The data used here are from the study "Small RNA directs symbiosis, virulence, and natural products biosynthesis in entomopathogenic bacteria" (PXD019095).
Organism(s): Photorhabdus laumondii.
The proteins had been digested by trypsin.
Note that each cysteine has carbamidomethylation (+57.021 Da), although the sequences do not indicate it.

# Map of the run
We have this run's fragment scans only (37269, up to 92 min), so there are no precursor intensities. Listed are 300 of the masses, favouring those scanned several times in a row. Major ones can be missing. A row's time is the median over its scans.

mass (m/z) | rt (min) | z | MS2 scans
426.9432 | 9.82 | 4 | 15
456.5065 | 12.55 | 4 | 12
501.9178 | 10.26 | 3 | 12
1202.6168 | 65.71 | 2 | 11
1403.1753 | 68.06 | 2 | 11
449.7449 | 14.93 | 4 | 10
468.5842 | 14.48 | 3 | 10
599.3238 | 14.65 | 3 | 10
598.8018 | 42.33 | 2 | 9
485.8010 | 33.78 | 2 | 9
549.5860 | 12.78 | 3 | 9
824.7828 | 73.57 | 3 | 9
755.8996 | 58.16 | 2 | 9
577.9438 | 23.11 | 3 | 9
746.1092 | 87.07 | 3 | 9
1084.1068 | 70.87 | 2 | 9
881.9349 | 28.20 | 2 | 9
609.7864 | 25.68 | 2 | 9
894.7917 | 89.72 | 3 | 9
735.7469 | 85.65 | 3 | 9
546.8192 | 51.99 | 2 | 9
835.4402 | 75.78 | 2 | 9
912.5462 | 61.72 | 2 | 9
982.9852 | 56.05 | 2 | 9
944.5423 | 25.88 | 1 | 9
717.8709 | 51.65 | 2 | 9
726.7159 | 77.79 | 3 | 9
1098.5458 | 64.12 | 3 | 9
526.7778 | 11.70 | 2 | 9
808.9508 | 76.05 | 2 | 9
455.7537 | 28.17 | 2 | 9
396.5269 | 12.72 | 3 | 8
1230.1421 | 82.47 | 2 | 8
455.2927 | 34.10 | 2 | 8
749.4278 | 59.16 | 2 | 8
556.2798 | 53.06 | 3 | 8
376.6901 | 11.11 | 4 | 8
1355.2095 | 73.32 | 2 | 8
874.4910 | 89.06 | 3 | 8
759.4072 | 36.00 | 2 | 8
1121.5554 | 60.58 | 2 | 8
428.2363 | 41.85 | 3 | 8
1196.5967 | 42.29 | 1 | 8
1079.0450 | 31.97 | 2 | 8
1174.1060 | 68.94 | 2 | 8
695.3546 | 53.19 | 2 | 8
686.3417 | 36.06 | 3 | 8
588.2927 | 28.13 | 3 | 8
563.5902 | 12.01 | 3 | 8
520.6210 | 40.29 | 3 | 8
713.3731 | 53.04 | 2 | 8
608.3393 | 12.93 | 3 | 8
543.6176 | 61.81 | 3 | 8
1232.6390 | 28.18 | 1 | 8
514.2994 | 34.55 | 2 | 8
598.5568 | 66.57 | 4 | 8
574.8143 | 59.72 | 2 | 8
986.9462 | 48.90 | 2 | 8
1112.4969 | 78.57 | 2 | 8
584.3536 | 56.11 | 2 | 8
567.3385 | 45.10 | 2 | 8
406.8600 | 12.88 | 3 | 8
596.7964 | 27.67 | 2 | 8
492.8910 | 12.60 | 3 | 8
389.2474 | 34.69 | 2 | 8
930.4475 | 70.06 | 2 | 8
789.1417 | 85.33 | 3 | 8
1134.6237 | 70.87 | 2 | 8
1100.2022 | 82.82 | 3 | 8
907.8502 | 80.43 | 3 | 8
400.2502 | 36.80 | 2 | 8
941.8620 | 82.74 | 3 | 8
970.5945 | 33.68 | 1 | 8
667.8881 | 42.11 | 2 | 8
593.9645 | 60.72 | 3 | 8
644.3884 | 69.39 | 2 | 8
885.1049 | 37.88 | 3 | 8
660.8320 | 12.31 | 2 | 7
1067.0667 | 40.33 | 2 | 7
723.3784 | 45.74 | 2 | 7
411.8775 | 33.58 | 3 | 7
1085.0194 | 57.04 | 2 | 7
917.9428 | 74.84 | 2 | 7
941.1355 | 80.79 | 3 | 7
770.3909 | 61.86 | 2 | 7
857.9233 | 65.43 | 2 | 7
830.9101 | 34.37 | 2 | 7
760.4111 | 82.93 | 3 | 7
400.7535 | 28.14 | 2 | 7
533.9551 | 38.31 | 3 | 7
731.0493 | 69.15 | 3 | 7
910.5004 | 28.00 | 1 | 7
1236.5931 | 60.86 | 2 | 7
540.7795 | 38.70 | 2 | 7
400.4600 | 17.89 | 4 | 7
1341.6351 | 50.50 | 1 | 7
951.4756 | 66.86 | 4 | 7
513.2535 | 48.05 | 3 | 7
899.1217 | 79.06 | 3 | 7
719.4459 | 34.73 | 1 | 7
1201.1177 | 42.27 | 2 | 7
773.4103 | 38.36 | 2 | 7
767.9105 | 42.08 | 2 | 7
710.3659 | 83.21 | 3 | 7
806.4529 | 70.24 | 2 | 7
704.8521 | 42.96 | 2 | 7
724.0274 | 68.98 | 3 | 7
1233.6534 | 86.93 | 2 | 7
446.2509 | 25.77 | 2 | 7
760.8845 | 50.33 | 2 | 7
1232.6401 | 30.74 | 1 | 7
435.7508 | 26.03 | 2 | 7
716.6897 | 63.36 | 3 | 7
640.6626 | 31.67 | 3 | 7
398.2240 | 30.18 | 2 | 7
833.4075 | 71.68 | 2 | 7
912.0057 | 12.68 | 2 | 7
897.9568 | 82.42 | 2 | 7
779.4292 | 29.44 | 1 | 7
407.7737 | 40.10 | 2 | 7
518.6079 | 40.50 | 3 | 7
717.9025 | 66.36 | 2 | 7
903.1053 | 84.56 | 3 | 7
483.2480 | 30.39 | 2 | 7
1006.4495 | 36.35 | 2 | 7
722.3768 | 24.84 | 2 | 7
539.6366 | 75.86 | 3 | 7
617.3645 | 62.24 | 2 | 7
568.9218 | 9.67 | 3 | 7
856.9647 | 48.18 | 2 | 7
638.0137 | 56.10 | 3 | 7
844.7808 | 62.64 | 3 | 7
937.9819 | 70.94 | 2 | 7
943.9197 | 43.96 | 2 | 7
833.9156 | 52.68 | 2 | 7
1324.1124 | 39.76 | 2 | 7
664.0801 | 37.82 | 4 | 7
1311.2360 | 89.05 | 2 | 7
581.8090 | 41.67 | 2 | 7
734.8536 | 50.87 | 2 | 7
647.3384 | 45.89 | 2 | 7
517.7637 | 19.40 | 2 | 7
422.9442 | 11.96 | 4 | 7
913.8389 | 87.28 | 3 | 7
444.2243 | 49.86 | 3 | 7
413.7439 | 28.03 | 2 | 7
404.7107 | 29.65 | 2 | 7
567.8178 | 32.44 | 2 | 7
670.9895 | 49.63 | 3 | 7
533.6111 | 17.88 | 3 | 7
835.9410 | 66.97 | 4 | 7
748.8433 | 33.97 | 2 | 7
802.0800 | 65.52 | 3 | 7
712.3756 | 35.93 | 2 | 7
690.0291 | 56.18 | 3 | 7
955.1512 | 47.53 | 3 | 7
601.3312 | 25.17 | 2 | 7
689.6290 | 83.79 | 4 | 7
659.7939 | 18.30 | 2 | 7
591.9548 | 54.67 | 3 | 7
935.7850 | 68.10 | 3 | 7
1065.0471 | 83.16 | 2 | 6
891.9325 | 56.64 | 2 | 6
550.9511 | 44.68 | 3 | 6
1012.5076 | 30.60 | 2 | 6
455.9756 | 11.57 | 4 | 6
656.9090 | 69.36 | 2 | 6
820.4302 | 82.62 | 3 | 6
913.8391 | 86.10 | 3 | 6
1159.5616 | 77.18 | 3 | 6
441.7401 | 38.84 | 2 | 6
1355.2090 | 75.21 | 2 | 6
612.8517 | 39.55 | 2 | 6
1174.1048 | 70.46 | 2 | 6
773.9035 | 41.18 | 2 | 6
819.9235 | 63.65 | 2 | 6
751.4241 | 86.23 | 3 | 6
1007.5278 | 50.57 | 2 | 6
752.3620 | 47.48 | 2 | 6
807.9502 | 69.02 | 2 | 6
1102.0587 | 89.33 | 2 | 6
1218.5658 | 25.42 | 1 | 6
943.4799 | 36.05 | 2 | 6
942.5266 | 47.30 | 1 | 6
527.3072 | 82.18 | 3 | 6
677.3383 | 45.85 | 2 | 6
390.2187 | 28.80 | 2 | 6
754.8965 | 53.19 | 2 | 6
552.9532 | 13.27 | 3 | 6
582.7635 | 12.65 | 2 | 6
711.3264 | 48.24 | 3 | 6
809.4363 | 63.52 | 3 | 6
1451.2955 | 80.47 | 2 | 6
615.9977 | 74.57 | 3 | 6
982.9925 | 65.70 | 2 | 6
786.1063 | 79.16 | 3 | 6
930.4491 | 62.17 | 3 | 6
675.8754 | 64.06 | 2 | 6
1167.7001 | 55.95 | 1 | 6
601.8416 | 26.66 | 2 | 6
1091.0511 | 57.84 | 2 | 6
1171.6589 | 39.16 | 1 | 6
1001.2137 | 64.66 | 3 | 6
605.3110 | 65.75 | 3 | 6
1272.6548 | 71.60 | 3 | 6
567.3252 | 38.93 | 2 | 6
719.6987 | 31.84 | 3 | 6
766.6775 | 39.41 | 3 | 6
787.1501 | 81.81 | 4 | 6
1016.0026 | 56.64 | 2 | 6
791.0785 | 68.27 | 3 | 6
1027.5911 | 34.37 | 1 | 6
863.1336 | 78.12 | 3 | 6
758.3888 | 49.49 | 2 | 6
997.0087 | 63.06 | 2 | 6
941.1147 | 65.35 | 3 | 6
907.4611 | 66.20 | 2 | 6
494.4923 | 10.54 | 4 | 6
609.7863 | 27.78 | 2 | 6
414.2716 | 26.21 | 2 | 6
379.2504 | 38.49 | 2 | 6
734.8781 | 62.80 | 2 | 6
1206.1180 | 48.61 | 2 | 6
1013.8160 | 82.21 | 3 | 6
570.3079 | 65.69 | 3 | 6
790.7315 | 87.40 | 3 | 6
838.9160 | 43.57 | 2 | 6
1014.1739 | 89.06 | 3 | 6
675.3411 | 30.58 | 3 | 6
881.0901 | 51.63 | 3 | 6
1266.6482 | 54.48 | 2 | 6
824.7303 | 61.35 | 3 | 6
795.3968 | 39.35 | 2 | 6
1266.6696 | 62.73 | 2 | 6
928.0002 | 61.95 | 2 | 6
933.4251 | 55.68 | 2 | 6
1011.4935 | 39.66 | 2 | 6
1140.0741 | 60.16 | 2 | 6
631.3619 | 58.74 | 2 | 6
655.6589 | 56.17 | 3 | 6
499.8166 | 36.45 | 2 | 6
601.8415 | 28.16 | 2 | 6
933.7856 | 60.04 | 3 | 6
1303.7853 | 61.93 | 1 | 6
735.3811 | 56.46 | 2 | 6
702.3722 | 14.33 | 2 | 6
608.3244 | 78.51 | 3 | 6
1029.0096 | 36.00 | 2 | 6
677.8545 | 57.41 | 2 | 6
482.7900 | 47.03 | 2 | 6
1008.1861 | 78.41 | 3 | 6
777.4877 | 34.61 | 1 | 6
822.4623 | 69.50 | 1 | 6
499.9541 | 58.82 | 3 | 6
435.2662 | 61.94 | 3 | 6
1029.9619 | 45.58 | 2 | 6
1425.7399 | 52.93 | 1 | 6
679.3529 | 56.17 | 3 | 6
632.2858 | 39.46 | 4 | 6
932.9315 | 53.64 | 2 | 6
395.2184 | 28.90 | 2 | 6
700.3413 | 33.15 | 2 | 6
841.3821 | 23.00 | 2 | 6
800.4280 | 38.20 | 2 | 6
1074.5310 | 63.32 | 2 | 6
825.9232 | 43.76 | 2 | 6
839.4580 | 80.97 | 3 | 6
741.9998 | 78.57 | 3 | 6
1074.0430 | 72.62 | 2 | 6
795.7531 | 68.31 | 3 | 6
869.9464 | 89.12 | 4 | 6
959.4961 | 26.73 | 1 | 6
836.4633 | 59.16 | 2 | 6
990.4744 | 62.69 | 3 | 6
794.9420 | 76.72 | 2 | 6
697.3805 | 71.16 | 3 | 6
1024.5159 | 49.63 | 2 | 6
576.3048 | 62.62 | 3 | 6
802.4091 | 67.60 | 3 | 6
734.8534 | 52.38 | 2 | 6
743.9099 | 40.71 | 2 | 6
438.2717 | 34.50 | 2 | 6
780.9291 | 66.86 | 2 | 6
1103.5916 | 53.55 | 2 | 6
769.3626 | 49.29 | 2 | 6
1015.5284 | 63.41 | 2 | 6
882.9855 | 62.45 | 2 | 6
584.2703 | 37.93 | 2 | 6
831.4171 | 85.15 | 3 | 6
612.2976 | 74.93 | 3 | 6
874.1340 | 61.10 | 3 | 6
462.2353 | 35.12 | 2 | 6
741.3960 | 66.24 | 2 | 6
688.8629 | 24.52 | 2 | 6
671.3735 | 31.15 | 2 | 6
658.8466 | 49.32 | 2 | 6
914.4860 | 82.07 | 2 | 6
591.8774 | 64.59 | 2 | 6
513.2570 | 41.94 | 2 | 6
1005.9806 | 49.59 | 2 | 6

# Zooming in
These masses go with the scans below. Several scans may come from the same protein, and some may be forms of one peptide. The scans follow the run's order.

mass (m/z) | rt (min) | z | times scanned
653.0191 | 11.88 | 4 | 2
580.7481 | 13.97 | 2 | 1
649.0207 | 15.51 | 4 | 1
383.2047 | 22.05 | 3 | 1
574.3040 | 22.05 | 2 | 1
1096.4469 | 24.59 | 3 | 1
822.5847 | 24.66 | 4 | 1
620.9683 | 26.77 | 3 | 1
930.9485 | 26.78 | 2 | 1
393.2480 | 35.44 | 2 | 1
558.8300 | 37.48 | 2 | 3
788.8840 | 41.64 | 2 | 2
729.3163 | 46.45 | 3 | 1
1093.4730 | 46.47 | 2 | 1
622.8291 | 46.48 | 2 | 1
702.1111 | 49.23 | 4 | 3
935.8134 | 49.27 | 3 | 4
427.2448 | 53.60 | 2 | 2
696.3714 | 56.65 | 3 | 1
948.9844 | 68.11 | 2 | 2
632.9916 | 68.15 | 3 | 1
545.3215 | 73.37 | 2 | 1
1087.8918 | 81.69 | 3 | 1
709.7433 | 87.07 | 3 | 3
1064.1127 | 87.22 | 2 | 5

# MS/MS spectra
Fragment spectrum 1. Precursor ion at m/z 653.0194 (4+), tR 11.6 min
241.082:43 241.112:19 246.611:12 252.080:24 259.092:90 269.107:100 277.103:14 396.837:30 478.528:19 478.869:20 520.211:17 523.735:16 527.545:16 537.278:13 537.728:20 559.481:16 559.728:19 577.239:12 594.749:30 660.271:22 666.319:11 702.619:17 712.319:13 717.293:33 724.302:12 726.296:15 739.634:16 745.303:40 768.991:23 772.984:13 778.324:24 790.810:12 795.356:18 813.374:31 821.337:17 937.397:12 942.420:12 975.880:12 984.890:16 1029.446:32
Matched peaks: y2 +EE 277.103, y7 712.319, y8 +T 813.374, y9 +E 942.420, y10 +S 1029.446, b2 +MH 269.107, b5 +GGH 520.211, b6 +G 577.239, b10 937.397, b11++ +H 537.728, b12++ +N 594.749, b12+++ 396.837, b13++ +M 660.271, b14++ +N 717.293, b14+++ 478.528, b15++ +M(+15.99) 790.810, b15+++ 527.545, b19++ 984.890, b20+++ +H 702.619, b21+++ +A 726.296, b22+++ +G 745.303, b23+++ +V 778.324, b24+++ +E 821.337, y2-H2O 259.092, y8-H2O 795.356, b19-H2O++ 975.880, a2 241.112, b14+++ M+1 478.869
Candidate: MHGGHGTTTGHNMNM(+15.99)SETAHAGVEE
Match probability: 95%
Protein: Ubiquinol oxidase subunit 2 (GPY51_11040, A0A6L9JNS8)

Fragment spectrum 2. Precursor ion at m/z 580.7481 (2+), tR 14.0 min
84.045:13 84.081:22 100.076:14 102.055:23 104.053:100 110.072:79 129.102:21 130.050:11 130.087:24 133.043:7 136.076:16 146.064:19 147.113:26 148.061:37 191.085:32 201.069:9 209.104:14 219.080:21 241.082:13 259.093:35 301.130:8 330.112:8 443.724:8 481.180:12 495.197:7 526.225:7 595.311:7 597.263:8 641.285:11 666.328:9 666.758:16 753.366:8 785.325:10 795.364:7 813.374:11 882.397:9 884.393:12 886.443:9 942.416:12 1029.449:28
Relative to scan 1, this peptide measures about 1448.57 Da lighter. Shared peaks include that scan's y8, y9 and y10.
Matched peaks: y1 +E 148.061, y6 641.285, y8 +TA 813.374, y9 +E 942.416, y10 +S 1029.449, b2 +MS 219.080, b8 785.325, b9 +V 884.393, y1-H2O 130.050, y2-H2O 259.093, y8-H2O 795.364, b2-H2O 201.069, b3-H2O 330.112, a2 191.085, internal-AH 209.104, Imm-E-H2O 84.045, Imm-E 102.055, Imm-M 104.053, Imm-H 110.072
Candidate: MSETAHAGVEE
Match probability: 99%
Protein: Ubiquinol oxidase subunit 2 (GPY51_11040, A0A6L9JNS8)

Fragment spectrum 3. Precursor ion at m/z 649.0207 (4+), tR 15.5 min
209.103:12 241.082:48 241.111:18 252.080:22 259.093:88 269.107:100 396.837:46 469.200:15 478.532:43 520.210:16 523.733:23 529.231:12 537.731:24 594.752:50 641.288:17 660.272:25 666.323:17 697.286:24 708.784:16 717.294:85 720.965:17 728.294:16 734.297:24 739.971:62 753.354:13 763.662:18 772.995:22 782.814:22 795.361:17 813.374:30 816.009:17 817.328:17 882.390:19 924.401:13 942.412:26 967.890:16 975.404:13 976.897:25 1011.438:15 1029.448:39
Relative to scan 1, the neutral mass is about 15.99 Da lighter. The peaks in common include that scan's b12++, b12+++, b13++, b14++, b14+++, y8, y9 and y10. Shifted by that mass, divided by the ion's charge: that scan's b15++ to 782.814, b19++ to 976.897, b20+++ to 697.286, b21+++ to 720.965, b22+++ to 739.971.
Matched peaks: y6 641.288, y8 +TA 813.374, y9 +E 942.412, y10 +S 1029.448, b2 +MH 269.107, b5 +GGH 520.210, b10++ 469.200, b11++ +H 537.731, b12++ +N 594.752, b12+++ 396.837, b13++ +M 660.272, b14++ +N 717.294, b14+++ 478.532, b15++ +M 782.814, b19++ 976.897, b20+++ +H 697.286, b21+++ +A 720.965, b22+++ +G 739.971, b23+++ +V 772.995, b24+++ +E 816.009, y2-H2O 259.093, y8-H2O 795.361, y9-H2O 924.401, y10-H2O 1011.438, b14-NH3++ 708.784, b16-H2O++ 817.328, b19-H2O++ 967.890, a2 241.111, internal-AH 209.103
Candidate: MHGGHGTTTGHNMNMSETAHAGVEE
Match probability: 99%
Protein: Ubiquinol oxidase subunit 2 (GPY51_11040, A0A6L9JNS8)

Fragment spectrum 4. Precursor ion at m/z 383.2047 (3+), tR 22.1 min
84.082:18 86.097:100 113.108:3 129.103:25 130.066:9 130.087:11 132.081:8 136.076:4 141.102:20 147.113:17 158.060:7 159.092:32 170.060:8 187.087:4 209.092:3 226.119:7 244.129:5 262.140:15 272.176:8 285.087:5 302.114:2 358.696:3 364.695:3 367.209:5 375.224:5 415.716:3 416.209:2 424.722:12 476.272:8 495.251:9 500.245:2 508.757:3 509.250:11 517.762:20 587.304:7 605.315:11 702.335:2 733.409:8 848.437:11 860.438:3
Matched peaks: y1 +K 147.113, y2 +D 262.140, y3 +L 375.224, y4 +T 476.272, y5 +E 605.315, y6 +K 733.409, y6++ 367.209, y7 +D 848.437, y7++ 424.722, y8++ +W 517.762, y1-H2O 129.103, y1-NH3 130.087, y2-H2O 244.129, y5-H2O 587.304, y6-NH3++ 358.696, y7-H2O++ 415.716, y7-NH3++ 416.209, y8-H2O++ 508.757, y8-NH3++ 509.250, a2 272.176, internal-WD 302.114, Imm-K-NH3 84.082, Imm-L/I 86.097, Imm-W 159.092
Candidate: LWDKETLDK
Match probability: 99%
Protein: Phosphoribosylaminoimidazole-succinocarboxamide synthase (purC, Q7N3H3)

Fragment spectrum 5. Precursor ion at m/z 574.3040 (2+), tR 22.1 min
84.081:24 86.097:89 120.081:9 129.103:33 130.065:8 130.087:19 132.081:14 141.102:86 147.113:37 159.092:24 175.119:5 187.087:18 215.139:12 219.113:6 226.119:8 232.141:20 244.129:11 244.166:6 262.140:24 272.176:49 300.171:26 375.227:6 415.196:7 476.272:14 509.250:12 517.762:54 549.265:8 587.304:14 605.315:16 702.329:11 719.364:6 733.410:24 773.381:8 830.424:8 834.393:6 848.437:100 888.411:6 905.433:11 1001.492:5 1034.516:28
The same neutral mass as scan 4, at another charge and at about the same time. Shared peaks include scan 4's y1, y2, y3, y4, y5, y6, y7 and y8++.
Matched peaks: y1 +K 147.113, y2 +D 262.140, y3 +L 375.227, y4 +T 476.272, y5 +E 605.315, y6 +K 733.410, y7 +D 848.437, y8 +W 1034.516, y8++ 517.762, b2 +LW 300.171, b3 +D 415.196, b6 +KET 773.381, b8 +LD 1001.492, y1-H2O 129.103, y1-NH3 130.087, y2-H2O 244.129, y5-H2O 587.304, y7-H2O 830.424, y8-NH3++ 509.250, a2 272.176, internal-TL 215.139, Imm-K-NH3 84.081, Imm-L/I 86.097, Imm-W 159.092
Candidate: LWDKETLDK
Match probability: 99%
Protein: Phosphoribosylaminoimidazole-succinocarboxamide synthase (purC, Q7N3H3)
Another precursor seems to contribute: EIADGLSSAER, charge 2, m/z 574.28; its peaks: y1 175.119, y5 549.265, y7 719.364, y8 834.393, y9 905.433

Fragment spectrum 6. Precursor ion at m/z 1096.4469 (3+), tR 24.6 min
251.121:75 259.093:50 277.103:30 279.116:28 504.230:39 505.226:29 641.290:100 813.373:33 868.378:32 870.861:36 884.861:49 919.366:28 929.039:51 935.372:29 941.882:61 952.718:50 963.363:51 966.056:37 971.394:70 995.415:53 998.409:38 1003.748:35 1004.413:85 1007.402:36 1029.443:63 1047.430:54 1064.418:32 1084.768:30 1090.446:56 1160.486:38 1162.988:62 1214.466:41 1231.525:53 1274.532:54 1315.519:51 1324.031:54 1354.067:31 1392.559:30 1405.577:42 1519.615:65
Compared with scan 3, this peptide measures about 694.27 Da heavier. Shared peaks include that scan's y6, y8 and y10. Shifted by that mass, divided by the ion's charge: that scan's b2 to 963.363 (b8 here), b5 to 1214.466 (b11 here), b11++ to 884.861 (b17++ here), b12++ to 941.882 (b18++ here), b13++ to 1007.402 (b19++ here).
Matched peaks: y2 +EE 277.103, y5 +AGV 504.230, y6 +H 641.290, y8 +TA 813.373, y10 +SE 1029.443, y11 +M 1160.486, y12 +N 1274.532, y13 +M 1405.577, y14 +N 1519.615, y23++ 1162.988, y24++ +H 1231.525, y26++ +NM 1354.067, y29+++ +GNM 1003.748, y30+++ +M 1047.430, b2 +FM 279.116, b8 963.363, b11 +GGH 1214.466, b17++ 884.861, b18++ +N 941.882, b19++ +M 1007.402, b20++ +N 1064.418, b25++ 1324.031, b26++ +H 1392.559, y2-H2O 259.093, b25-NH3++ 1315.519, a2 251.121, a8 935.372, prec-H2O+++ 1090.446
Candidate: FMGNMNMHGGHGTTTGHNMNMSETAHAGVEE
Match probability: 90%
Protein: Ubiquinol oxidase subunit 2 (GPY51_11040, A0A6L9JNS8)

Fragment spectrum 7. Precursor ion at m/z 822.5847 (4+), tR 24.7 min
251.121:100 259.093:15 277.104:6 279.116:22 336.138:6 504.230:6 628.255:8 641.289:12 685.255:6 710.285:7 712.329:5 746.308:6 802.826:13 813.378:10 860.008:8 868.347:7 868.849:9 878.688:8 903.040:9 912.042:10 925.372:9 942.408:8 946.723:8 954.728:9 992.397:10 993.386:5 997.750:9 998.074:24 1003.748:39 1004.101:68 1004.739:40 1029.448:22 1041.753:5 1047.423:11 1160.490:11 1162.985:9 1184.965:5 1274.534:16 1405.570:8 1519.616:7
Same neutral mass as scan 6, at another charge and at about the same time. Shared peaks include that scan's y8, y10, y11, y12, y13, y14, y23++ and y29+++.
Matched peaks: y2 +EE 277.104, y5 +AGV 504.230, y6 +H 641.289, y7 +A 712.329, y8 +T 813.378, y9 +E 942.408, y10 +S 1029.448, y11 +M 1160.490, y12 +N 1274.534, y13 +M 1405.570, y14 +N 1519.616, y23++ 1162.985, y26+++ +NMH 903.040, y27+++ +M 946.723, y29+++ +GN 1003.748, b2 +FM 279.116, b3 +G 336.138, b18+++ 628.255, b30+++ 1047.423, y2-H2O 259.093, a2 251.121
Candidate: FMGNMNMHGGHGTTTGHNMNMSETAHAGVEE
Match probability: 99%
Protein: Ubiquinol oxidase subunit 2 (GPY51_11040, A0A6L9JNS8)

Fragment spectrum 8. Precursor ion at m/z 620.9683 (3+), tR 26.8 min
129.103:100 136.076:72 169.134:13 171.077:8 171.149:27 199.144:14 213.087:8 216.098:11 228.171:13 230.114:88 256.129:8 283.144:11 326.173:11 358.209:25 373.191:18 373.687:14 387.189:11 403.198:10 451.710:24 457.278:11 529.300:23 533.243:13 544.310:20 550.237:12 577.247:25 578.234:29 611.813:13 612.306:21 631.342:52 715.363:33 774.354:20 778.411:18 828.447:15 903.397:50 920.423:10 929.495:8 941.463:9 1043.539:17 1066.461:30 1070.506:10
Matched peaks: y2 +PN 230.114, y3 +K 358.209, y4 +V 457.278, y5 +S 544.310, y6 +S 631.342, y7 +F 778.411, b2 +QS 216.098, b8 920.423, y2-NH3 213.087, b5-H2O 577.247, b5-NH3 578.234, b7-NH3 774.354, b7-H2O++ 387.189, b8-NH3 903.397, b8-H2O++ 451.710, b9-NH3 1066.461, b9-H2O++ 533.243, internal-VK 228.171, internal-PVE 326.173, Imm-Y 136.076
Candidate: QSQNHPVEYFSSVKPN
Match probability: 99%
Protein: Ubiquinol oxidase subunit 2 (GPY51_11040, A0A6L9JNS8)

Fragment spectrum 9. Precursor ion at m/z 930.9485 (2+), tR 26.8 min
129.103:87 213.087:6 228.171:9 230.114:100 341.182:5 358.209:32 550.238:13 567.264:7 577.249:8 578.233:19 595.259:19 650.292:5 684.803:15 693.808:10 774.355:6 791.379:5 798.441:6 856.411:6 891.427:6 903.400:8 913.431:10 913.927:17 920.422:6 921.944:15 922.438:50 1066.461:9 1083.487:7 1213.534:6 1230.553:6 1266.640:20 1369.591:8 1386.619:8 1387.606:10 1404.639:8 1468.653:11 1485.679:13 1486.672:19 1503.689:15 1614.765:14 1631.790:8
The same neutral mass as scan 8, at another charge and at about the same time. Shared peaks include that scan's b8, y2 and y3.
Matched peaks: y2 +PN 230.114, y3 +K 358.209, y11 1266.640, b5 595.259, b7 +PV 791.379, b8 +E 920.422, b9 +Y 1083.487, b10 +F 1230.553, b13 +SSV 1503.689, b14 +K 1631.790, y2-NH3 213.087, y3-NH3 341.182, b5-H2O 577.249, b5-NH3 578.233, b7-NH3 774.355, b8-NH3 903.400, b9-NH3 1066.461, b10-NH3 1213.534, b11-H2O++ 650.292, b12-H2O 1386.619, b12-H2O++ 693.808, b13-H2O 1485.679, b13-NH3 1486.672, b14-NH3 1614.765, b15-NH3++ 856.411, a5 567.264, prec-H2O++ 921.944, prec-NH3++ 922.438, internal-VK 228.171, b12-H2O M+1 1387.606
Candidate: QSQNHPVEYFSSVKPN
Match probability: 99%
Protein: Ubiquinol oxidase subunit 2 (GPY51_11040, A0A6L9JNS8)

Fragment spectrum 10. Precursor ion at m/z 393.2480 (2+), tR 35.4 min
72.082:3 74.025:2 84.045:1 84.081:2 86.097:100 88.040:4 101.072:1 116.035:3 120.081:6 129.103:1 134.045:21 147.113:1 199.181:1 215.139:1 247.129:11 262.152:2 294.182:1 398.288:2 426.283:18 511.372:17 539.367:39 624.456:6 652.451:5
Matched peaks: y1 +D 134.045, y2 +L 247.129, b4 426.283, b5 +I 539.367, b6 +L 652.451, y1-H2O 116.035, a4 398.288, a5 511.372, a6 624.456, Imm-V 72.082, Imm-L/I 86.097, Imm-D 88.040
Candidate: RIGVILD
Match probability: 98%
Protein: Phosphoribosylaminoimidazole-succinocarboxamide synthase (purC, Q7N3H3)

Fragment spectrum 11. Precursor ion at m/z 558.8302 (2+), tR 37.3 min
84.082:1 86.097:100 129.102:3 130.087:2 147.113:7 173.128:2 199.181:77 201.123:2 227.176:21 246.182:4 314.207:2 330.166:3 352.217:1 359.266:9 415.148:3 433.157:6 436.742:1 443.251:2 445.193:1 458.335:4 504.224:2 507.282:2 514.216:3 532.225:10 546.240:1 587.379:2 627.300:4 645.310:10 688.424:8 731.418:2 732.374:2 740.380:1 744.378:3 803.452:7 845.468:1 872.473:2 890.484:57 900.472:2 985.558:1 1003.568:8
Matched peaks: y1 +K 147.113, y2 +V 246.182, y3 +L 359.266, y4 +V 458.335, y5 +E 587.379, y6 +T 688.424, y7 +D 803.452, y8 +S 890.484, y9 +L 1003.568, b2 +LL 227.176, b3 +S 314.207, y1-H2O 129.102, y1-NH3 130.087, y8-H2O 872.473, y8-H2O++ 436.742, y9-H2O 985.558, b7-H2O 740.380, a2 199.181, internal-LS-CO 173.128, internal-LS 201.123, internal-TEV 330.166, internal-SDTE 433.157, internal-TEVL 443.251, internal-DTEV 445.193, Imm-K-NH3 84.082, Imm-L/I 86.097
Candidate: LLSDTEVLVK
Match probability: 99%
Protein: Phosphoribosylaminoimidazole-succinocarboxamide synthase (purC, Q7N3H3)

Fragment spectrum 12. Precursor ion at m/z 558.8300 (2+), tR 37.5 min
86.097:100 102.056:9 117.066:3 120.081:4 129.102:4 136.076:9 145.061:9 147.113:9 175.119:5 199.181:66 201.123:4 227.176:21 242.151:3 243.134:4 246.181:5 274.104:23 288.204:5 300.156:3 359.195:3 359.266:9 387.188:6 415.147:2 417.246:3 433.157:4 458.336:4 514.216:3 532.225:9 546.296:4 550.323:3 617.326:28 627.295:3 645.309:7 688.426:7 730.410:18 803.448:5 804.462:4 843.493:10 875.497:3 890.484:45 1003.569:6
The same precursor as scan 11 and at about the same time. Shared peaks include scan 11's y1, y2, y3, y4, y6, y7, y8 and y9.
Matched peaks: y1 +K 147.113, y2 +V 246.181, y3 +L 359.266, y4 +V 458.336, y6 +TE 688.426, y7 +D 803.448, y8 +S 890.484, y9 +L 1003.569, b2 +LL 227.176, y1-H2O 129.102, a2 199.181, internal-LS 201.123, internal-SDTE 433.157, Imm-L/I 86.097, Imm-E 102.056, y7 M+1 804.462
Candidate: LLSDTEVLVK
Match probability: 99%
Protein: Phosphoribosylaminoimidazole-succinocarboxamide synthase (purC, Q7N3H3)

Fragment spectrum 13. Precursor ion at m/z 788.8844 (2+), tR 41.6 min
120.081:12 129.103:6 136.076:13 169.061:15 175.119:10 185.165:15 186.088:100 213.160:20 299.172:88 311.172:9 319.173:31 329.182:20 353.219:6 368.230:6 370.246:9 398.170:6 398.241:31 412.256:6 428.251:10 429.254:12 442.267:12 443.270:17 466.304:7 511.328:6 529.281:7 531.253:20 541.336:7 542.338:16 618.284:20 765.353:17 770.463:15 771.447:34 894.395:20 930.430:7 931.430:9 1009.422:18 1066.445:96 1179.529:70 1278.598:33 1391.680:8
Matched peaks: y1 +R 175.119, y3 +GS 319.173, y5 +PD 531.253, y6 +S 618.284, y7 +F 765.353, y8 +E 894.395, y9 +D 1009.422, y10 +G 1066.445, y11 +L 1179.529, y12 +V 1278.598, y13 +I 1391.680, b2 +GQ 186.088, b3 +I 299.172, b4 +V 398.241, b5 +L 511.328, b2-NH3 169.061, a4 370.246, internal-IV-CO 185.165, internal-IV 213.160, Imm-F 120.081
Candidate: GQIVLGDEFSPDGSR
Match probability: 99%
Protein: Phosphoribosylaminoimidazole-succinocarboxamide synthase (purC, Q7N3H3)

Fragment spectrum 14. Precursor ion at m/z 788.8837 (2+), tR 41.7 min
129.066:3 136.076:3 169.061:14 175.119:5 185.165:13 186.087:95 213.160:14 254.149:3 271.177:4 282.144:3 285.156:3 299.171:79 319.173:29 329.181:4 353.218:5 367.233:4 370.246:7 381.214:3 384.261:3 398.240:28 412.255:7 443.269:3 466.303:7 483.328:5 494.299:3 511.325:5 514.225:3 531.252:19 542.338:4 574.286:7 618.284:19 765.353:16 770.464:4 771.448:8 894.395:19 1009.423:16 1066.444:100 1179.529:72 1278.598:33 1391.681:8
The same precursor as scan 13 and at about the same time. Recurring here: that scan's y6, y7, y8, y9, y10, y11, y12 and y13.
Matched peaks: y1 +R 175.119, y3 +GS 319.173, y5 +PD 531.252, y6 +S 618.284, y7 +F 765.353, y8 +E 894.395, y9 +D 1009.423, y10 +G 1066.444, y11 +L 1179.529, y12 +V 1278.598, y13 +I 1391.681, b2 +GQ 186.087, b3 +I 299.171, b4 +V 398.240, b5 +L 511.325, y5-NH3 514.225, b2-NH3 169.061, b3-NH3 282.144, b4-NH3 381.214, b5-NH3 494.299, a3 271.177, a4 370.246, a5 483.328, internal-IV-CO 185.165, internal-IV 213.160
Candidate: GQIVLGDEFSPDGSR
Match probability: 99%
Protein: Phosphoribosylaminoimidazole-succinocarboxamide synthase (purC, Q7N3H3)

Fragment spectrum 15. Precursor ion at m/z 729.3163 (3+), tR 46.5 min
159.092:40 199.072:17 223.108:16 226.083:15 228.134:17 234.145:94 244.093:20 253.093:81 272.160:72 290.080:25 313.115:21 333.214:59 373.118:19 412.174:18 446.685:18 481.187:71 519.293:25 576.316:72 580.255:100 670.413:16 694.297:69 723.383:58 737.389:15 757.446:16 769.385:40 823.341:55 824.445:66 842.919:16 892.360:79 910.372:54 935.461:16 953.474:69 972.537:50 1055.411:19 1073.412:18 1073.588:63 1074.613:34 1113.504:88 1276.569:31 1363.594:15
Matched peaks: y2 +SK 234.145, y3 +V 333.214, y4 +W 519.293, y5 +G 576.316, y6 +F 723.383, y8 +ET 953.474, y9 +C 1113.504, y10 +Y 1276.569, y11 +S 1363.594, b2 +HD 253.093, b4 +PM 481.187, b5 +V 580.255, b6 +N 694.297, b7 +E 823.341, b7++ 412.174, b8 +S 910.372, y8-H2O 935.461, b8-H2O 892.360, b8-H2O++ 446.685, internal-NE-H2O 226.083, internal-NE 244.093, internal-CE 290.080, Imm-W 159.092
Candidate: HDPMVNESYCETFGWVSK
Match probability: 99%
Protein: Phosphoribosylaminoimidazole-succinocarboxamide synthase (purC, Q7N3H3)

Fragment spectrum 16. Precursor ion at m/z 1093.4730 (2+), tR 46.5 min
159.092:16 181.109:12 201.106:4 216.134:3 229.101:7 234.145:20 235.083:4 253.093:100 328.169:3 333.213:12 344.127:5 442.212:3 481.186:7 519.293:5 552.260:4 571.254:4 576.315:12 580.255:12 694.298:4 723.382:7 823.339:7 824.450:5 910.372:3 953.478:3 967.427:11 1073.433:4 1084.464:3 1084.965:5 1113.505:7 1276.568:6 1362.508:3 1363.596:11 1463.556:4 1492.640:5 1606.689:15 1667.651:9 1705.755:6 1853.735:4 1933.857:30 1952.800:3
The same neutral mass as scan 15, at another charge and at about the same time. Shared peaks include scan 15's y3, y4, y5, y6, y8, y9, y10 and y11.
Matched peaks: y2 +SK 234.145, y3 +V 333.213, y4 +W 519.293, y5 +G 576.315, y6 +F 723.382, y8 +ET 953.478, y9 +C 1113.505, y10 +Y 1276.568, y11 +S 1363.596, y12 +E 1492.640, y13 +N 1606.689, y14 +V 1705.755, y16 +PM 1933.857, y16++ 967.427, b2 +HD 253.093, b4 +PM 481.186, b5 +V 580.255, b6 +N 694.298, b7 +E 823.339, b8 +S 910.372, b9 +Y 1073.433, b11 +CE 1362.508, b12 +T 1463.556, b14 +FG 1667.651, b15 +W 1853.735, b16 +V 1952.800, y2-H2O 216.134, b2-H2O 235.083, a5 552.260, prec-H2O++ 1084.464, prec-NH3++ 1084.965, internal-PM-CO 201.106, internal-PM 229.101, internal-PMV 328.169, internal-DPM 344.127, internal-PMVN 442.212, internal-PMVNE 571.254, Imm-W 159.092
Candidate: HDPMVNESYCETFGWVSK
Match probability: 99%
Protein: Phosphoribosylaminoimidazole-succinocarboxamide synthase (purC, Q7N3H3)

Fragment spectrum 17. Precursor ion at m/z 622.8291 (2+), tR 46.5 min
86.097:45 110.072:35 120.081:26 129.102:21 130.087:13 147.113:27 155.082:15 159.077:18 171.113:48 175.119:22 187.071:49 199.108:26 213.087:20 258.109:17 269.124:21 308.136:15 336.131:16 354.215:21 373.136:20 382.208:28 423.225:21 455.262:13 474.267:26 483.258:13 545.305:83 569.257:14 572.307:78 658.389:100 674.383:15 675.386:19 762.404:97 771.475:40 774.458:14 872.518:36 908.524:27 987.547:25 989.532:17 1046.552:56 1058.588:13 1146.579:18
Matched peaks: y1 +R 175.119, y4 +AVE 474.267, y5 +A 545.305, y6 +I 658.389, y7 +L 771.475, y8 +T 872.518, y9 +D 987.547, y10 +A 1058.588, b2 +AD 187.071, b3 +A 258.109, b4 +D 373.136, b6-H2O 569.257, a2 159.077, internal-AV 171.113, Imm-L/I 86.097
Candidate: ADADTLIAAVER
Match probability: 99%
Protein: Copper-exporting P-type ATPase (copA, A0A6L9JNX7)

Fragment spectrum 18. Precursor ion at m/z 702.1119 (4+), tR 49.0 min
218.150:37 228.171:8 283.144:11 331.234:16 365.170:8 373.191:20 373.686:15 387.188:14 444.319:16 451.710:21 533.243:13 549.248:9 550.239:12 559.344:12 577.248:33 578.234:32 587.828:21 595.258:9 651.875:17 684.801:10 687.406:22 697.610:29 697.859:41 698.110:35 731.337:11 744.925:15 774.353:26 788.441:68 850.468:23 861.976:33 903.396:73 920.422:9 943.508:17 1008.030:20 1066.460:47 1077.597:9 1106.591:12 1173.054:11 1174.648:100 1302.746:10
Against scan 8, the neutral mass is about 944.54 Da heavier. Recurring here: that scan's b8. Moved by the same mass: scan 8's y2 to 1174.648 (y10 here), y3 to 1302.746 (y11 here).
Matched peaks: y2 +AK 218.150, y3 +I 331.234, y4 +I 444.319, y5 +D 559.344, y6 +Q 687.406, y7 +Y 850.468, y9 +NL 1077.597, y10 +P 1174.648, y10++ 587.828, y11 +K 1302.746, y11++ 651.875, y13++ +SV 744.925, y14++ +S 788.441, y15++ +F 861.976, y16++ +Y 943.508, y17++ +E 1008.030, b5 595.258, b8 +PVE 920.422, b5-H2O 577.248, b5-NH3 578.234, b7-NH3 774.353, b7-H2O++ 387.188, b8-NH3 903.396, b8-H2O++ 451.710, b9-NH3 1066.460, b9-H2O++ 533.243, b20-NH3++ 1173.054, prec-H2O++++ 697.610, prec-NH3++++ 697.859, internal-VK 228.171, internal-PNLYQD 731.337, prec-NH3++++ M+1 698.110
Candidate: QSQNHPVEYFSSVKPNLYQDIIAK
Match probability: 99%
Protein: Ubiquinol oxidase subunit 2 (GPY51_11040, A0A6L9JNS8)

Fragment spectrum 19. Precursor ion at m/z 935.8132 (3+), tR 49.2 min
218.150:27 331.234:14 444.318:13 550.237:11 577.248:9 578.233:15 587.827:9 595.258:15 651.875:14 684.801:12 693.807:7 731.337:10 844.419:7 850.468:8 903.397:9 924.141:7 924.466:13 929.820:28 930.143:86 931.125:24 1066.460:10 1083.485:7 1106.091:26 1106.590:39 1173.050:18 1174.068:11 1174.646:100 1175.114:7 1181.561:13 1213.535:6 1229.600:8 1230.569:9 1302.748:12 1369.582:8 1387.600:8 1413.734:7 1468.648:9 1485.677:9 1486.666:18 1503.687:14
The same neutral mass as scan 18, in a different charge state and at about the same time. The peaks in common include scan 18's y2, y3, y4, y7, y10, y10++, y11 and y11++.
Matched peaks: y2 +AK 218.150, y3 +I 331.234, y4 +I 444.318, y7 +YQD 850.468, y10 +PNL 1174.646, y10++ 587.827, y11 +K 1302.748, y11++ 651.875, y19++ 1106.091, b5 595.258, b9 1083.485, b13 1503.687, b20++ 1181.561, b5-H2O 577.248, b5-NH3 578.233, b8-NH3 903.397, b9-NH3 1066.460, b10-NH3 1213.535, b12-NH3 1387.600, b12-H2O++ 693.807, b13-H2O 1485.677, b13-NH3 1486.666, b20-NH3++ 1173.050, prec-NH3+++ 930.143, internal-PNLYQD 731.337, y19++ M+1 1106.590
Candidate: QSQNHPVEYFSSVKPNLYQDIIAK
Match probability: 90%
Protein: Ubiquinol oxidase subunit 2 (GPY51_11040, A0A6L9JNS8)

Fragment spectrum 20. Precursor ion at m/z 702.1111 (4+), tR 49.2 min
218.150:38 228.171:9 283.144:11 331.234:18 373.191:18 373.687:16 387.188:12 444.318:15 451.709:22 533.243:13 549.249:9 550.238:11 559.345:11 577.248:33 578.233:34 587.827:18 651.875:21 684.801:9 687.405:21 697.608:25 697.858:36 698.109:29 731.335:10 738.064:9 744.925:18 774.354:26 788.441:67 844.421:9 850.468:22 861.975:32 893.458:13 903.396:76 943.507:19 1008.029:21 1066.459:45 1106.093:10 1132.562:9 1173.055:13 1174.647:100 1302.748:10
The same neutral mass as scan 19, at another charge and at about the same time. Shared peaks include that scan's y3, y4, y7, y10, y10++, y11, y11++ and y19++.
Matched peaks: y2 +AK 218.150, y3 +I 331.234, y4 +I 444.318, y5 +D 559.345, y6 +Q 687.405, y7 +Y 850.468, y10 +PNL 1174.647, y10++ 587.827, y11 +K 1302.748, y11++ 651.875, y13++ +SV 744.925, y14++ +S 788.441, y15++ +F 861.975, y16++ +Y 943.507, y17++ +E 1008.029, y19++ +PV 1106.093, b5-H2O 577.248, b5-NH3 578.233, b7-NH3 774.354, b7-H2O++ 387.188, b8-NH3 903.396, b8-H2O++ 451.709, b9-NH3 1066.459, b9-H2O++ 533.243, b20-NH3++ 1173.055, prec-H2O++++ 697.608, prec-NH3++++ 697.858, internal-VK 228.171, internal-PNLYQD 731.335, prec-NH3++++ M+1 698.109
Candidate: QSQNHPVEYFSSVKPNLYQDIIAK
Match probability: 99%
Protein: Ubiquinol oxidase subunit 2 (GPY51_11040, A0A6L9JNS8)

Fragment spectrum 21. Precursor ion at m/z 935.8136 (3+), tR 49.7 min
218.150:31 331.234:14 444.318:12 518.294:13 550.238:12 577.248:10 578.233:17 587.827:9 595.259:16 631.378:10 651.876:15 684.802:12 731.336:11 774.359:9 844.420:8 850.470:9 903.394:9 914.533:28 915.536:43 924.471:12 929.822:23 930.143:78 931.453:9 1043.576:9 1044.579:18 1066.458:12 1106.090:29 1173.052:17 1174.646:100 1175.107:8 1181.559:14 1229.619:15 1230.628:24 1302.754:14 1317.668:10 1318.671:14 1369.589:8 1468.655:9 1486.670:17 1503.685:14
The same neutral mass as scan 18, in a different charge state. The peaks in common include scan 18's y2, y3, y4, y7, y10, y10++, y11 and y11++.
Matched peaks: y2 +AK 218.150, y3 +I 331.234, y4 +I 444.318, y7 +YQD 850.470, y10 +PNL 1174.646, y10++ 587.827, y11 +K 1302.754, y11++ 651.876, y19++ 1106.090, b5 595.259, b13 1503.685, b20++ 1181.559, b5-H2O 577.248, b5-NH3 578.233, b7-NH3 774.359, b8-NH3 903.394, b9-NH3 1066.458, b13-NH3 1486.670, b20-NH3++ 1173.052, prec-NH3+++ 930.143, internal-PNLYQD 731.336
Candidate: QSQNHPVEYFSSVKPNLYQDIIAK
Match probability: 90%
Protein: Ubiquinol oxidase subunit 2 (GPY51_11040, A0A6L9JNS8)

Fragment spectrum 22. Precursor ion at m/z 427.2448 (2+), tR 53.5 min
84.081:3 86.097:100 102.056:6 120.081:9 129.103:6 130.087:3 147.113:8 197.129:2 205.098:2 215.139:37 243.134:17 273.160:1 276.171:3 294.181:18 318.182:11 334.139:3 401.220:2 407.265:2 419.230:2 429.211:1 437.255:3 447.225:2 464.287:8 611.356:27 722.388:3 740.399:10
Matched peaks: y1 +K 147.113, y2 +F 294.181, y3 +L 407.265, y4 +G 464.287, y5 +F 611.356, y6 +E 740.399, b2 +LE 243.134, b4 +FG 447.225, y1-H2O 129.103, y1-NH3 130.087, y2-H2O 276.171, y6-H2O 722.388, b4-H2O 429.211, a2 215.139, a4 419.230, internal-FG 205.098, internal-FGL 318.182, internal-EFG 334.139, Imm-K-NH3 84.081, Imm-L/I 86.097, Imm-E 102.056, Imm-F 120.081
Candidate: LEFGLFK
Match probability: 99%
Protein: Phosphoribosylaminoimidazole-succinocarboxamide synthase (purC, Q7N3H3)

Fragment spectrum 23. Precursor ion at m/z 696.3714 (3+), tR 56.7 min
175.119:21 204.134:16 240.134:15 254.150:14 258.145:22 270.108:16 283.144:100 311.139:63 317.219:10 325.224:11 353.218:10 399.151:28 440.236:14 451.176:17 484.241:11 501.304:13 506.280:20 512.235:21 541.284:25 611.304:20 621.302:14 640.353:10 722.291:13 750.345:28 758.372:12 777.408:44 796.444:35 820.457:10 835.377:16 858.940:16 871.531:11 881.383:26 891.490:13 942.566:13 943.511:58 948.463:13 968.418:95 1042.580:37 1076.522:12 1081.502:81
Matched peaks: y1 +R 175.119, y4 +GAH 440.236, y5 +T 541.284, y6 +V 640.353, y8 +VG 796.444, y9 +F 943.511, y10 +V 1042.580, y15++ 777.408, y16++ +Y 858.940, b3 +VGT 258.145, b3-H2O 240.134, b4-H2O 353.218, internal-PGD 270.108, internal-PGDE 399.151, internal-PGDEI 512.235, internal-PGDEIV 611.304
Candidate: VGTLYPGDEIVFVGVTGAHR
Match probability: 99%
Protein: Molybdopterin synthase catalytic subunit (moaE, A0A6L9JIL6)
Another precursor seems to contribute: FYLSMEDSLMR, charge 2, m/z 696.32; its peaks: b2 311.139, y4 506.280, y5 621.302, y6 750.345, y7 881.383, y8 968.418, y9 1081.502

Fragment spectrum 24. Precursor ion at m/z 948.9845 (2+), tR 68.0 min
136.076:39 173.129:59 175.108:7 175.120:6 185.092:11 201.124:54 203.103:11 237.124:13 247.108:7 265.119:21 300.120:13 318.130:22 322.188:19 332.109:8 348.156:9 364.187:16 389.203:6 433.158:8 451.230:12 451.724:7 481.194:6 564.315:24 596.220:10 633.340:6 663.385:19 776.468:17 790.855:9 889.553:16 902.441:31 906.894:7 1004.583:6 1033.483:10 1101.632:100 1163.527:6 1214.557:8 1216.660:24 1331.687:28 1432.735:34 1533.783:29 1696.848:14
Matched peaks: y1 +R 175.120, y2 +F 322.188, y3 +E 451.230, y4 +L 564.315, y5 +V 663.385, y6 +L 776.468, y7 +L 889.553, y8 +D 1004.583, y9 +P 1101.632, y10 +D 1216.660, y11 +D 1331.687, y12 +T 1432.735, y13 +T 1533.783, y14 +Y 1696.848, b2 +TV 201.124, b3 +Y 364.187, a2 173.129, internal-TT-CO 175.108, internal-TT-H2O 185.092, internal-TT 203.103, internal-YT-CO 237.124, internal-YT-H2O 247.108, internal-YT 265.119, internal-TTD-H2O 300.120, internal-TTD 318.130, internal-TDD 332.109, internal-TTDD 433.158, internal-YTTD 481.194, Imm-Y 136.076
Candidate: TVYTTDDPDLLVLEFR
Match probability: 99%
Protein: Phosphoribosylaminoimidazole-succinocarboxamide synthase (purC, Q7N3H3)

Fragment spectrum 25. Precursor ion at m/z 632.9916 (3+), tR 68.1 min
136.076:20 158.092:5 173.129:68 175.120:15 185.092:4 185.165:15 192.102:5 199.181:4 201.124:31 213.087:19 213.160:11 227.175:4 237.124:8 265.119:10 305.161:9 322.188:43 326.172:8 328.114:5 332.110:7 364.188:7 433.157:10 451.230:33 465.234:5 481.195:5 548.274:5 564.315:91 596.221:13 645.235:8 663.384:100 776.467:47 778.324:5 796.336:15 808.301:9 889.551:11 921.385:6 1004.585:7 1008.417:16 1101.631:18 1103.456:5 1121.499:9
Same neutral mass as scan 24, at another charge and at about the same time. Shared peaks include that scan's y2, y3, y4, y5, y6, y7, y8 and y9.
Matched peaks: y1 +R 175.120, y2 +F 322.188, y3 +E 451.230, y4 +L 564.315, y5 +V 663.384, y6 +L 776.467, y7 +L 889.551, y8 +D 1004.585, y9 +P 1101.631, b2 +TV 201.124, b3 +Y 364.188, b4 +T 465.234, b7 +TDD 796.336, b9 +PD 1008.417, b10 +L 1121.499, y1-NH3 158.092, y2-NH3 305.161, b5-H2O 548.274, b7-H2O 778.324, a2 173.129, internal-DP-CO 185.092, internal-LV-CO 185.165, internal-LL-CO 199.181, internal-DP 213.087, internal-LV 213.160, internal-LL 227.175, internal-YT-CO 237.124, internal-YT 265.119, internal-PDL 326.172, internal-DDP 328.114, internal-TDD 332.110, internal-TTDD 433.157, internal-YTTD 481.195, Imm-Y 136.076
Candidate: TVYTTDDPDLLVLEFR
Match probability: 99%
Protein: Phosphoribosylaminoimidazole-succinocarboxamide synthase (purC, Q7N3H3)

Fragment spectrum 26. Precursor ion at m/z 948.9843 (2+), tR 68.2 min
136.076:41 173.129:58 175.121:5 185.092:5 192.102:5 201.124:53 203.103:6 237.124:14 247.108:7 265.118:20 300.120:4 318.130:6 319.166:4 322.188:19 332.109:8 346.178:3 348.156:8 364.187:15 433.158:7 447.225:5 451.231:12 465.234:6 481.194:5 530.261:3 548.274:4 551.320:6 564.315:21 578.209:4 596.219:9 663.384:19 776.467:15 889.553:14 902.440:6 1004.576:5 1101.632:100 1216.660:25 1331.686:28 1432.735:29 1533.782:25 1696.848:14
Same precursor as scan 24 and at about the same time. Recurring here: scan 24's y7, y8, y9, y10, y11, y12, y13 and y14.
Matched peaks: y1 +R 175.121, y2 +F 322.188, y3 +E 451.231, y4 +L 564.315, y5 +V 663.384, y6 +L 776.467, y7 +L 889.553, y8 +D 1004.576, y9 +P 1101.632, y9++ 551.320, y10 +D 1216.660, y11 +D 1331.686, y12 +T 1432.735, y13 +T 1533.782, y14 +Y 1696.848, b2 +TV 201.124, b3 +Y 364.187, b4 +T 465.234, b3-H2O 346.178, b4-H2O 447.225, b5-H2O 548.274, a2 173.129, internal-TT-H2O 185.092, internal-TT 203.103, internal-YT-CO 237.124, internal-YT-H2O 247.108, internal-YT 265.118, internal-TTD-H2O 300.120, internal-TTD 318.130, internal-TDD 332.109, internal-TTDD 433.158, internal-YTTD 481.194, Imm-Y 136.076
Candidate: TVYTTDDPDLLVLEFR
Match probability: 99%
Protein: Phosphoribosylaminoimidazole-succinocarboxamide synthase (purC, Q7N3H3)

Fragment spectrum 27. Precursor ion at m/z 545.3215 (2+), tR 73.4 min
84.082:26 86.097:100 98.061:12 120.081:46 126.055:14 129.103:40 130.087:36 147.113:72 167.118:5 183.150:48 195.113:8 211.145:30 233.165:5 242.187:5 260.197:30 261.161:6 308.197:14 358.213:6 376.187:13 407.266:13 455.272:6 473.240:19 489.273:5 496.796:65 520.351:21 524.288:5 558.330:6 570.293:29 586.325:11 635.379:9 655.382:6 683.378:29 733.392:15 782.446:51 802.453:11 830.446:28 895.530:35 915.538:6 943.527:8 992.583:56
Matched peaks: y1 +K 147.113, y2 +L 260.197, y3 +F 407.266, y4 +L 520.351, y5 +D 635.379, y6 +F 782.446, y7 +L 895.530, y8 +P 992.583, y8++ 496.796, b2 +PP 195.113, b3 +L 308.197, b5 +FD 570.293, b6 +L 683.378, b7 +F 830.446, b8 +L 943.527, y1-H2O 129.103, y1-NH3 130.087, y2-H2O 242.187, a2 167.118, a6 655.382, a7 802.453, a8 915.538, internal-PL-CO 183.150, internal-PL 211.145, internal-LF-CO 233.165, internal-LF 261.161, internal-PLF 358.213, internal-LFD 376.187, internal-PLFD 473.240, internal-LFDL 489.273, internal-PLFDL 586.325, internal-PLFDLF 733.392, Imm-K-NH3 84.082, Imm-L/I 86.097, Imm-F 120.081
Candidate: PPLFDLFLK
Match probability: 99%
Protein: Phosphoribosylaminoimidazole-succinocarboxamide synthase (purC, Q7N3H3)

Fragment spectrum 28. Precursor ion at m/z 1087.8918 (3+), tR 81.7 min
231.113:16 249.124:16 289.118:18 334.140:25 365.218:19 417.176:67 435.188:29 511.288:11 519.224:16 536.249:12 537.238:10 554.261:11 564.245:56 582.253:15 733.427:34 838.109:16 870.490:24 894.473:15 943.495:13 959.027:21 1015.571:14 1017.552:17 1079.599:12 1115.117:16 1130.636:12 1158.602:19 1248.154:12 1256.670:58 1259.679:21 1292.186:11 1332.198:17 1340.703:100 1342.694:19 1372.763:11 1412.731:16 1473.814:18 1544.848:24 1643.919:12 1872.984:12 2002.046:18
Matched peaks: no assignments
Candidate: unknown

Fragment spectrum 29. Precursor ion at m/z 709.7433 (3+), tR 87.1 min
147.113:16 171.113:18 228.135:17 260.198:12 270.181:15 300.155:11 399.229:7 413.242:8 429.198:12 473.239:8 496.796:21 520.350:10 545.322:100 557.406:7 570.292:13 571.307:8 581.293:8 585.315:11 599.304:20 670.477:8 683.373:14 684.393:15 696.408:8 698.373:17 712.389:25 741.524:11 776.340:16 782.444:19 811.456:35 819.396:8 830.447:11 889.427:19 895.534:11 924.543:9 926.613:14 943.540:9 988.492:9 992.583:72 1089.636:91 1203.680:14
Relative to scan 27, this peptide measures about 1037.58 Da heavier. Recurring here: that scan's y1, y2, y4, y6, y7, y8 and y8++.
Matched peaks: y1 +K 147.113, y2 +L 260.198, y4 +LF 520.350, y6 +FD 782.444, y7 +L 895.534, y8 +P 992.583, y8++ 496.796, y9 +P 1089.636, y9++ 545.322, y10 +N 1203.680, b2 +LG 171.113, b4 +IE 413.242, b6 +EG 599.304, b7 +L 712.389, b8 +V 811.456, b9 +L 924.543, b6-H2O 581.293, a6 571.307, a7 684.393, internal-LN 228.135, internal-GLV 270.181, internal-GIE 300.155, internal-EGLV 399.229, internal-GIEE 429.198, internal-PLFD 473.239, internal-PPLFD 570.292, internal-PPLFDL 683.373
Candidate: LGIEEGLVLNPPLFDLFLK
Match probability: 99%
Protein: Phosphoribosylaminoimidazole-succinocarboxamide synthase (purC, Q7N3H3)

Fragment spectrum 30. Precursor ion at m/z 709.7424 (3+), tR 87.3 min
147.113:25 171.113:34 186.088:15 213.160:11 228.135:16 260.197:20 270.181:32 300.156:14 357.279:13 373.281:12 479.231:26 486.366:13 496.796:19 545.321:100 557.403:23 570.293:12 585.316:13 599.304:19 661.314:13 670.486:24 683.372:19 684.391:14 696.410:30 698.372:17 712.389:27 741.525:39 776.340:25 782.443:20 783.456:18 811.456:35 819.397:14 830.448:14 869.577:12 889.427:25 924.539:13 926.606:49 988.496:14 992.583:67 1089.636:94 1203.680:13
The same precursor as scan 29 and at about the same time. The peaks in common include that scan's y1, y2, y6, y8, y8++, y9, y9++ and y10.
Matched peaks: y1 +K 147.113, y2 +L 260.197, y6 782.443, y8 +PL 992.583, y8++ 496.796, y9 +P 1089.636, y9++ 545.321, y10 +N 1203.680, b2 +LG 171.113, b6 599.304, b7 +L 712.389, b8 +V 811.456, b9 +L 924.539, a7 684.391, a8 783.456, internal-LV 213.160, internal-LN 228.135, internal-GLV 270.181, internal-GIE 300.156, internal-PPLFD 570.293, internal-PPLFDL 683.372
Candidate: LGIEEGLVLNPPLFDLFLK
Match probability: 99%
Protein: Phosphoribosylaminoimidazole-succinocarboxamide synthase (purC, Q7N3H3)

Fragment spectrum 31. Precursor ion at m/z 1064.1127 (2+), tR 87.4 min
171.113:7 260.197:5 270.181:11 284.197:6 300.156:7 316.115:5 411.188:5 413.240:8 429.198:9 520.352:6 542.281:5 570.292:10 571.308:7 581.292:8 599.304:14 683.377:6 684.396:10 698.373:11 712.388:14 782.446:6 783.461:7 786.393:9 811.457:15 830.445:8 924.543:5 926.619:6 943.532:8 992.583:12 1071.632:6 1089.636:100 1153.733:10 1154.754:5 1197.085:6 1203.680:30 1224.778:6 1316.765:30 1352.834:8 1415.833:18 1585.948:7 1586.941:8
Same neutral mass as scan 29, at another charge and at about the same time. Shared peaks include scan 29's b8, b9, y2, y4, y6, y8, y9 and y10.
Matched peaks: y2 +LK 260.197, y4 +LF 520.352, y6 +FD 782.446, y8 +PL 992.583, y9 +P 1089.636, y10 +N 1203.680, y11 +L 1316.765, y12 +V 1415.833, y14 +GL 1585.948, b2 +LG 171.113, b3 +I 284.197, b4 +E 413.240, b5 +E 542.281, b6 +G 599.304, b7 +L 712.388, b8 +V 811.457, b9 +L 924.543, y9-H2O 1071.632, b6-H2O 581.292, a6 571.308, a7 684.396, a8 783.461, internal-GLV 270.181, internal-GIE 300.156, internal-EEG 316.115, internal-GIEE 429.198, internal-PPLFD 570.292, internal-PPLFDL 683.377, y14 M+1 1586.941
Candidate: LGIEEGLVLNPPLFDLFLK
Match probability: 99%
Protein: Phosphoribosylaminoimidazole-succinocarboxamide synthase (purC, Q7N3H3)

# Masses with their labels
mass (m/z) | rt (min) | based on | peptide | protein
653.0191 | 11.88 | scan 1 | MHGGHGTTTGHNMNM(+15.99)SETAHAGVEE | Ubiquinol oxidase subunit 2 (A0A6L9JNS8)
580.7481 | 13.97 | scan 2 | MSETAHAGVEE | Ubiquinol oxidase subunit 2 (A0A6L9JNS8)
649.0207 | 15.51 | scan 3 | MHGGHGTTTGHNMNMSETAHAGVEE | Ubiquinol oxidase subunit 2 (A0A6L9JNS8)
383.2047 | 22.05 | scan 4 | LWDKETLDK | purC
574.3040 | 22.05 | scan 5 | LWDKETLDK | purC
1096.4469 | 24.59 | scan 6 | FMGNMNMHGGHGTTTGHNMNMSETAHAGVEE | Ubiquinol oxidase subunit 2 (A0A6L9JNS8)
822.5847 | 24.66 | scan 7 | FMGNMNMHGGHGTTTGHNMNMSETAHAGVEE | Ubiquinol oxidase subunit 2 (A0A6L9JNS8)
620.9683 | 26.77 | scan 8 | QSQNHPVEYFSSVKPN | Ubiquinol oxidase subunit 2 (A0A6L9JNS8)
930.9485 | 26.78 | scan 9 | QSQNHPVEYFSSVKPN | Ubiquinol oxidase subunit 2 (A0A6L9JNS8)
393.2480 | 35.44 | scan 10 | RIGVILD | purC
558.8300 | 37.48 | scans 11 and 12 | LLSDTEVLVK | purC
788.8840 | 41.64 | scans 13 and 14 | GQIVLGDEFSPDGSR | purC
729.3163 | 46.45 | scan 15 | HDPMVNESYCETFGWVSK | purC
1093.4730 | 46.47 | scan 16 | HDPMVNESYCETFGWVSK | purC
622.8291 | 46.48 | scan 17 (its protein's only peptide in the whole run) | ADADTLIAAVER | copA (rests on one peptide)
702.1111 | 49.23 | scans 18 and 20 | QSQNHPVEYFSSVKPNLYQDIIAK | Ubiquinol oxidase subunit 2 (A0A6L9JNS8)
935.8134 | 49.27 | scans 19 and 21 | QSQNHPVEYFSSVKPNLYQDIIAK | Ubiquinol oxidase subunit 2 (A0A6L9JNS8)
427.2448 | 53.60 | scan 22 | LEFGLFK | purC
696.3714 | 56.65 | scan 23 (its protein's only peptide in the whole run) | VGTLYPGDEIVFVGVTGAHR | moaE (rests on one peptide)
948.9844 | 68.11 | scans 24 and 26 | TVYTTDDPDLLVLEFR | purC
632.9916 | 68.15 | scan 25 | TVYTTDDPDLLVLEFR | purC
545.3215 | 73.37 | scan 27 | PPLFDLFLK | purC
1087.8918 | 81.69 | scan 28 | unlabelled | -
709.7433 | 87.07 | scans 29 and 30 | LGIEEGLVLNPPLFDLFLK | purC
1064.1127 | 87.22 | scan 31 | LGIEEGLVLNPPLFDLFLK | purC

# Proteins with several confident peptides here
- Scans 1, 2, 3, 6, 7, 8, 9, 18, 19, 20 and 21: 5 peptides of Ubiquinol oxidase subunit 2 (GPY51_11040, A0A6L9JNS8). These scans cover residues 257-311 of its 311 residues.
- Scans 4, 5, 10, 11, 12, 13, 14, 15, 16, 22, 24, 25, 26, 27, 29, 30 and 31: 9 peptides of Phosphoribosylaminoimidazole-succinocarboxamide synthase (purC, Q7N3H3). These scans cover residues 14-29, 73-82, 105-123, 128-145, 178-208 and 231-237 of its 237 residues.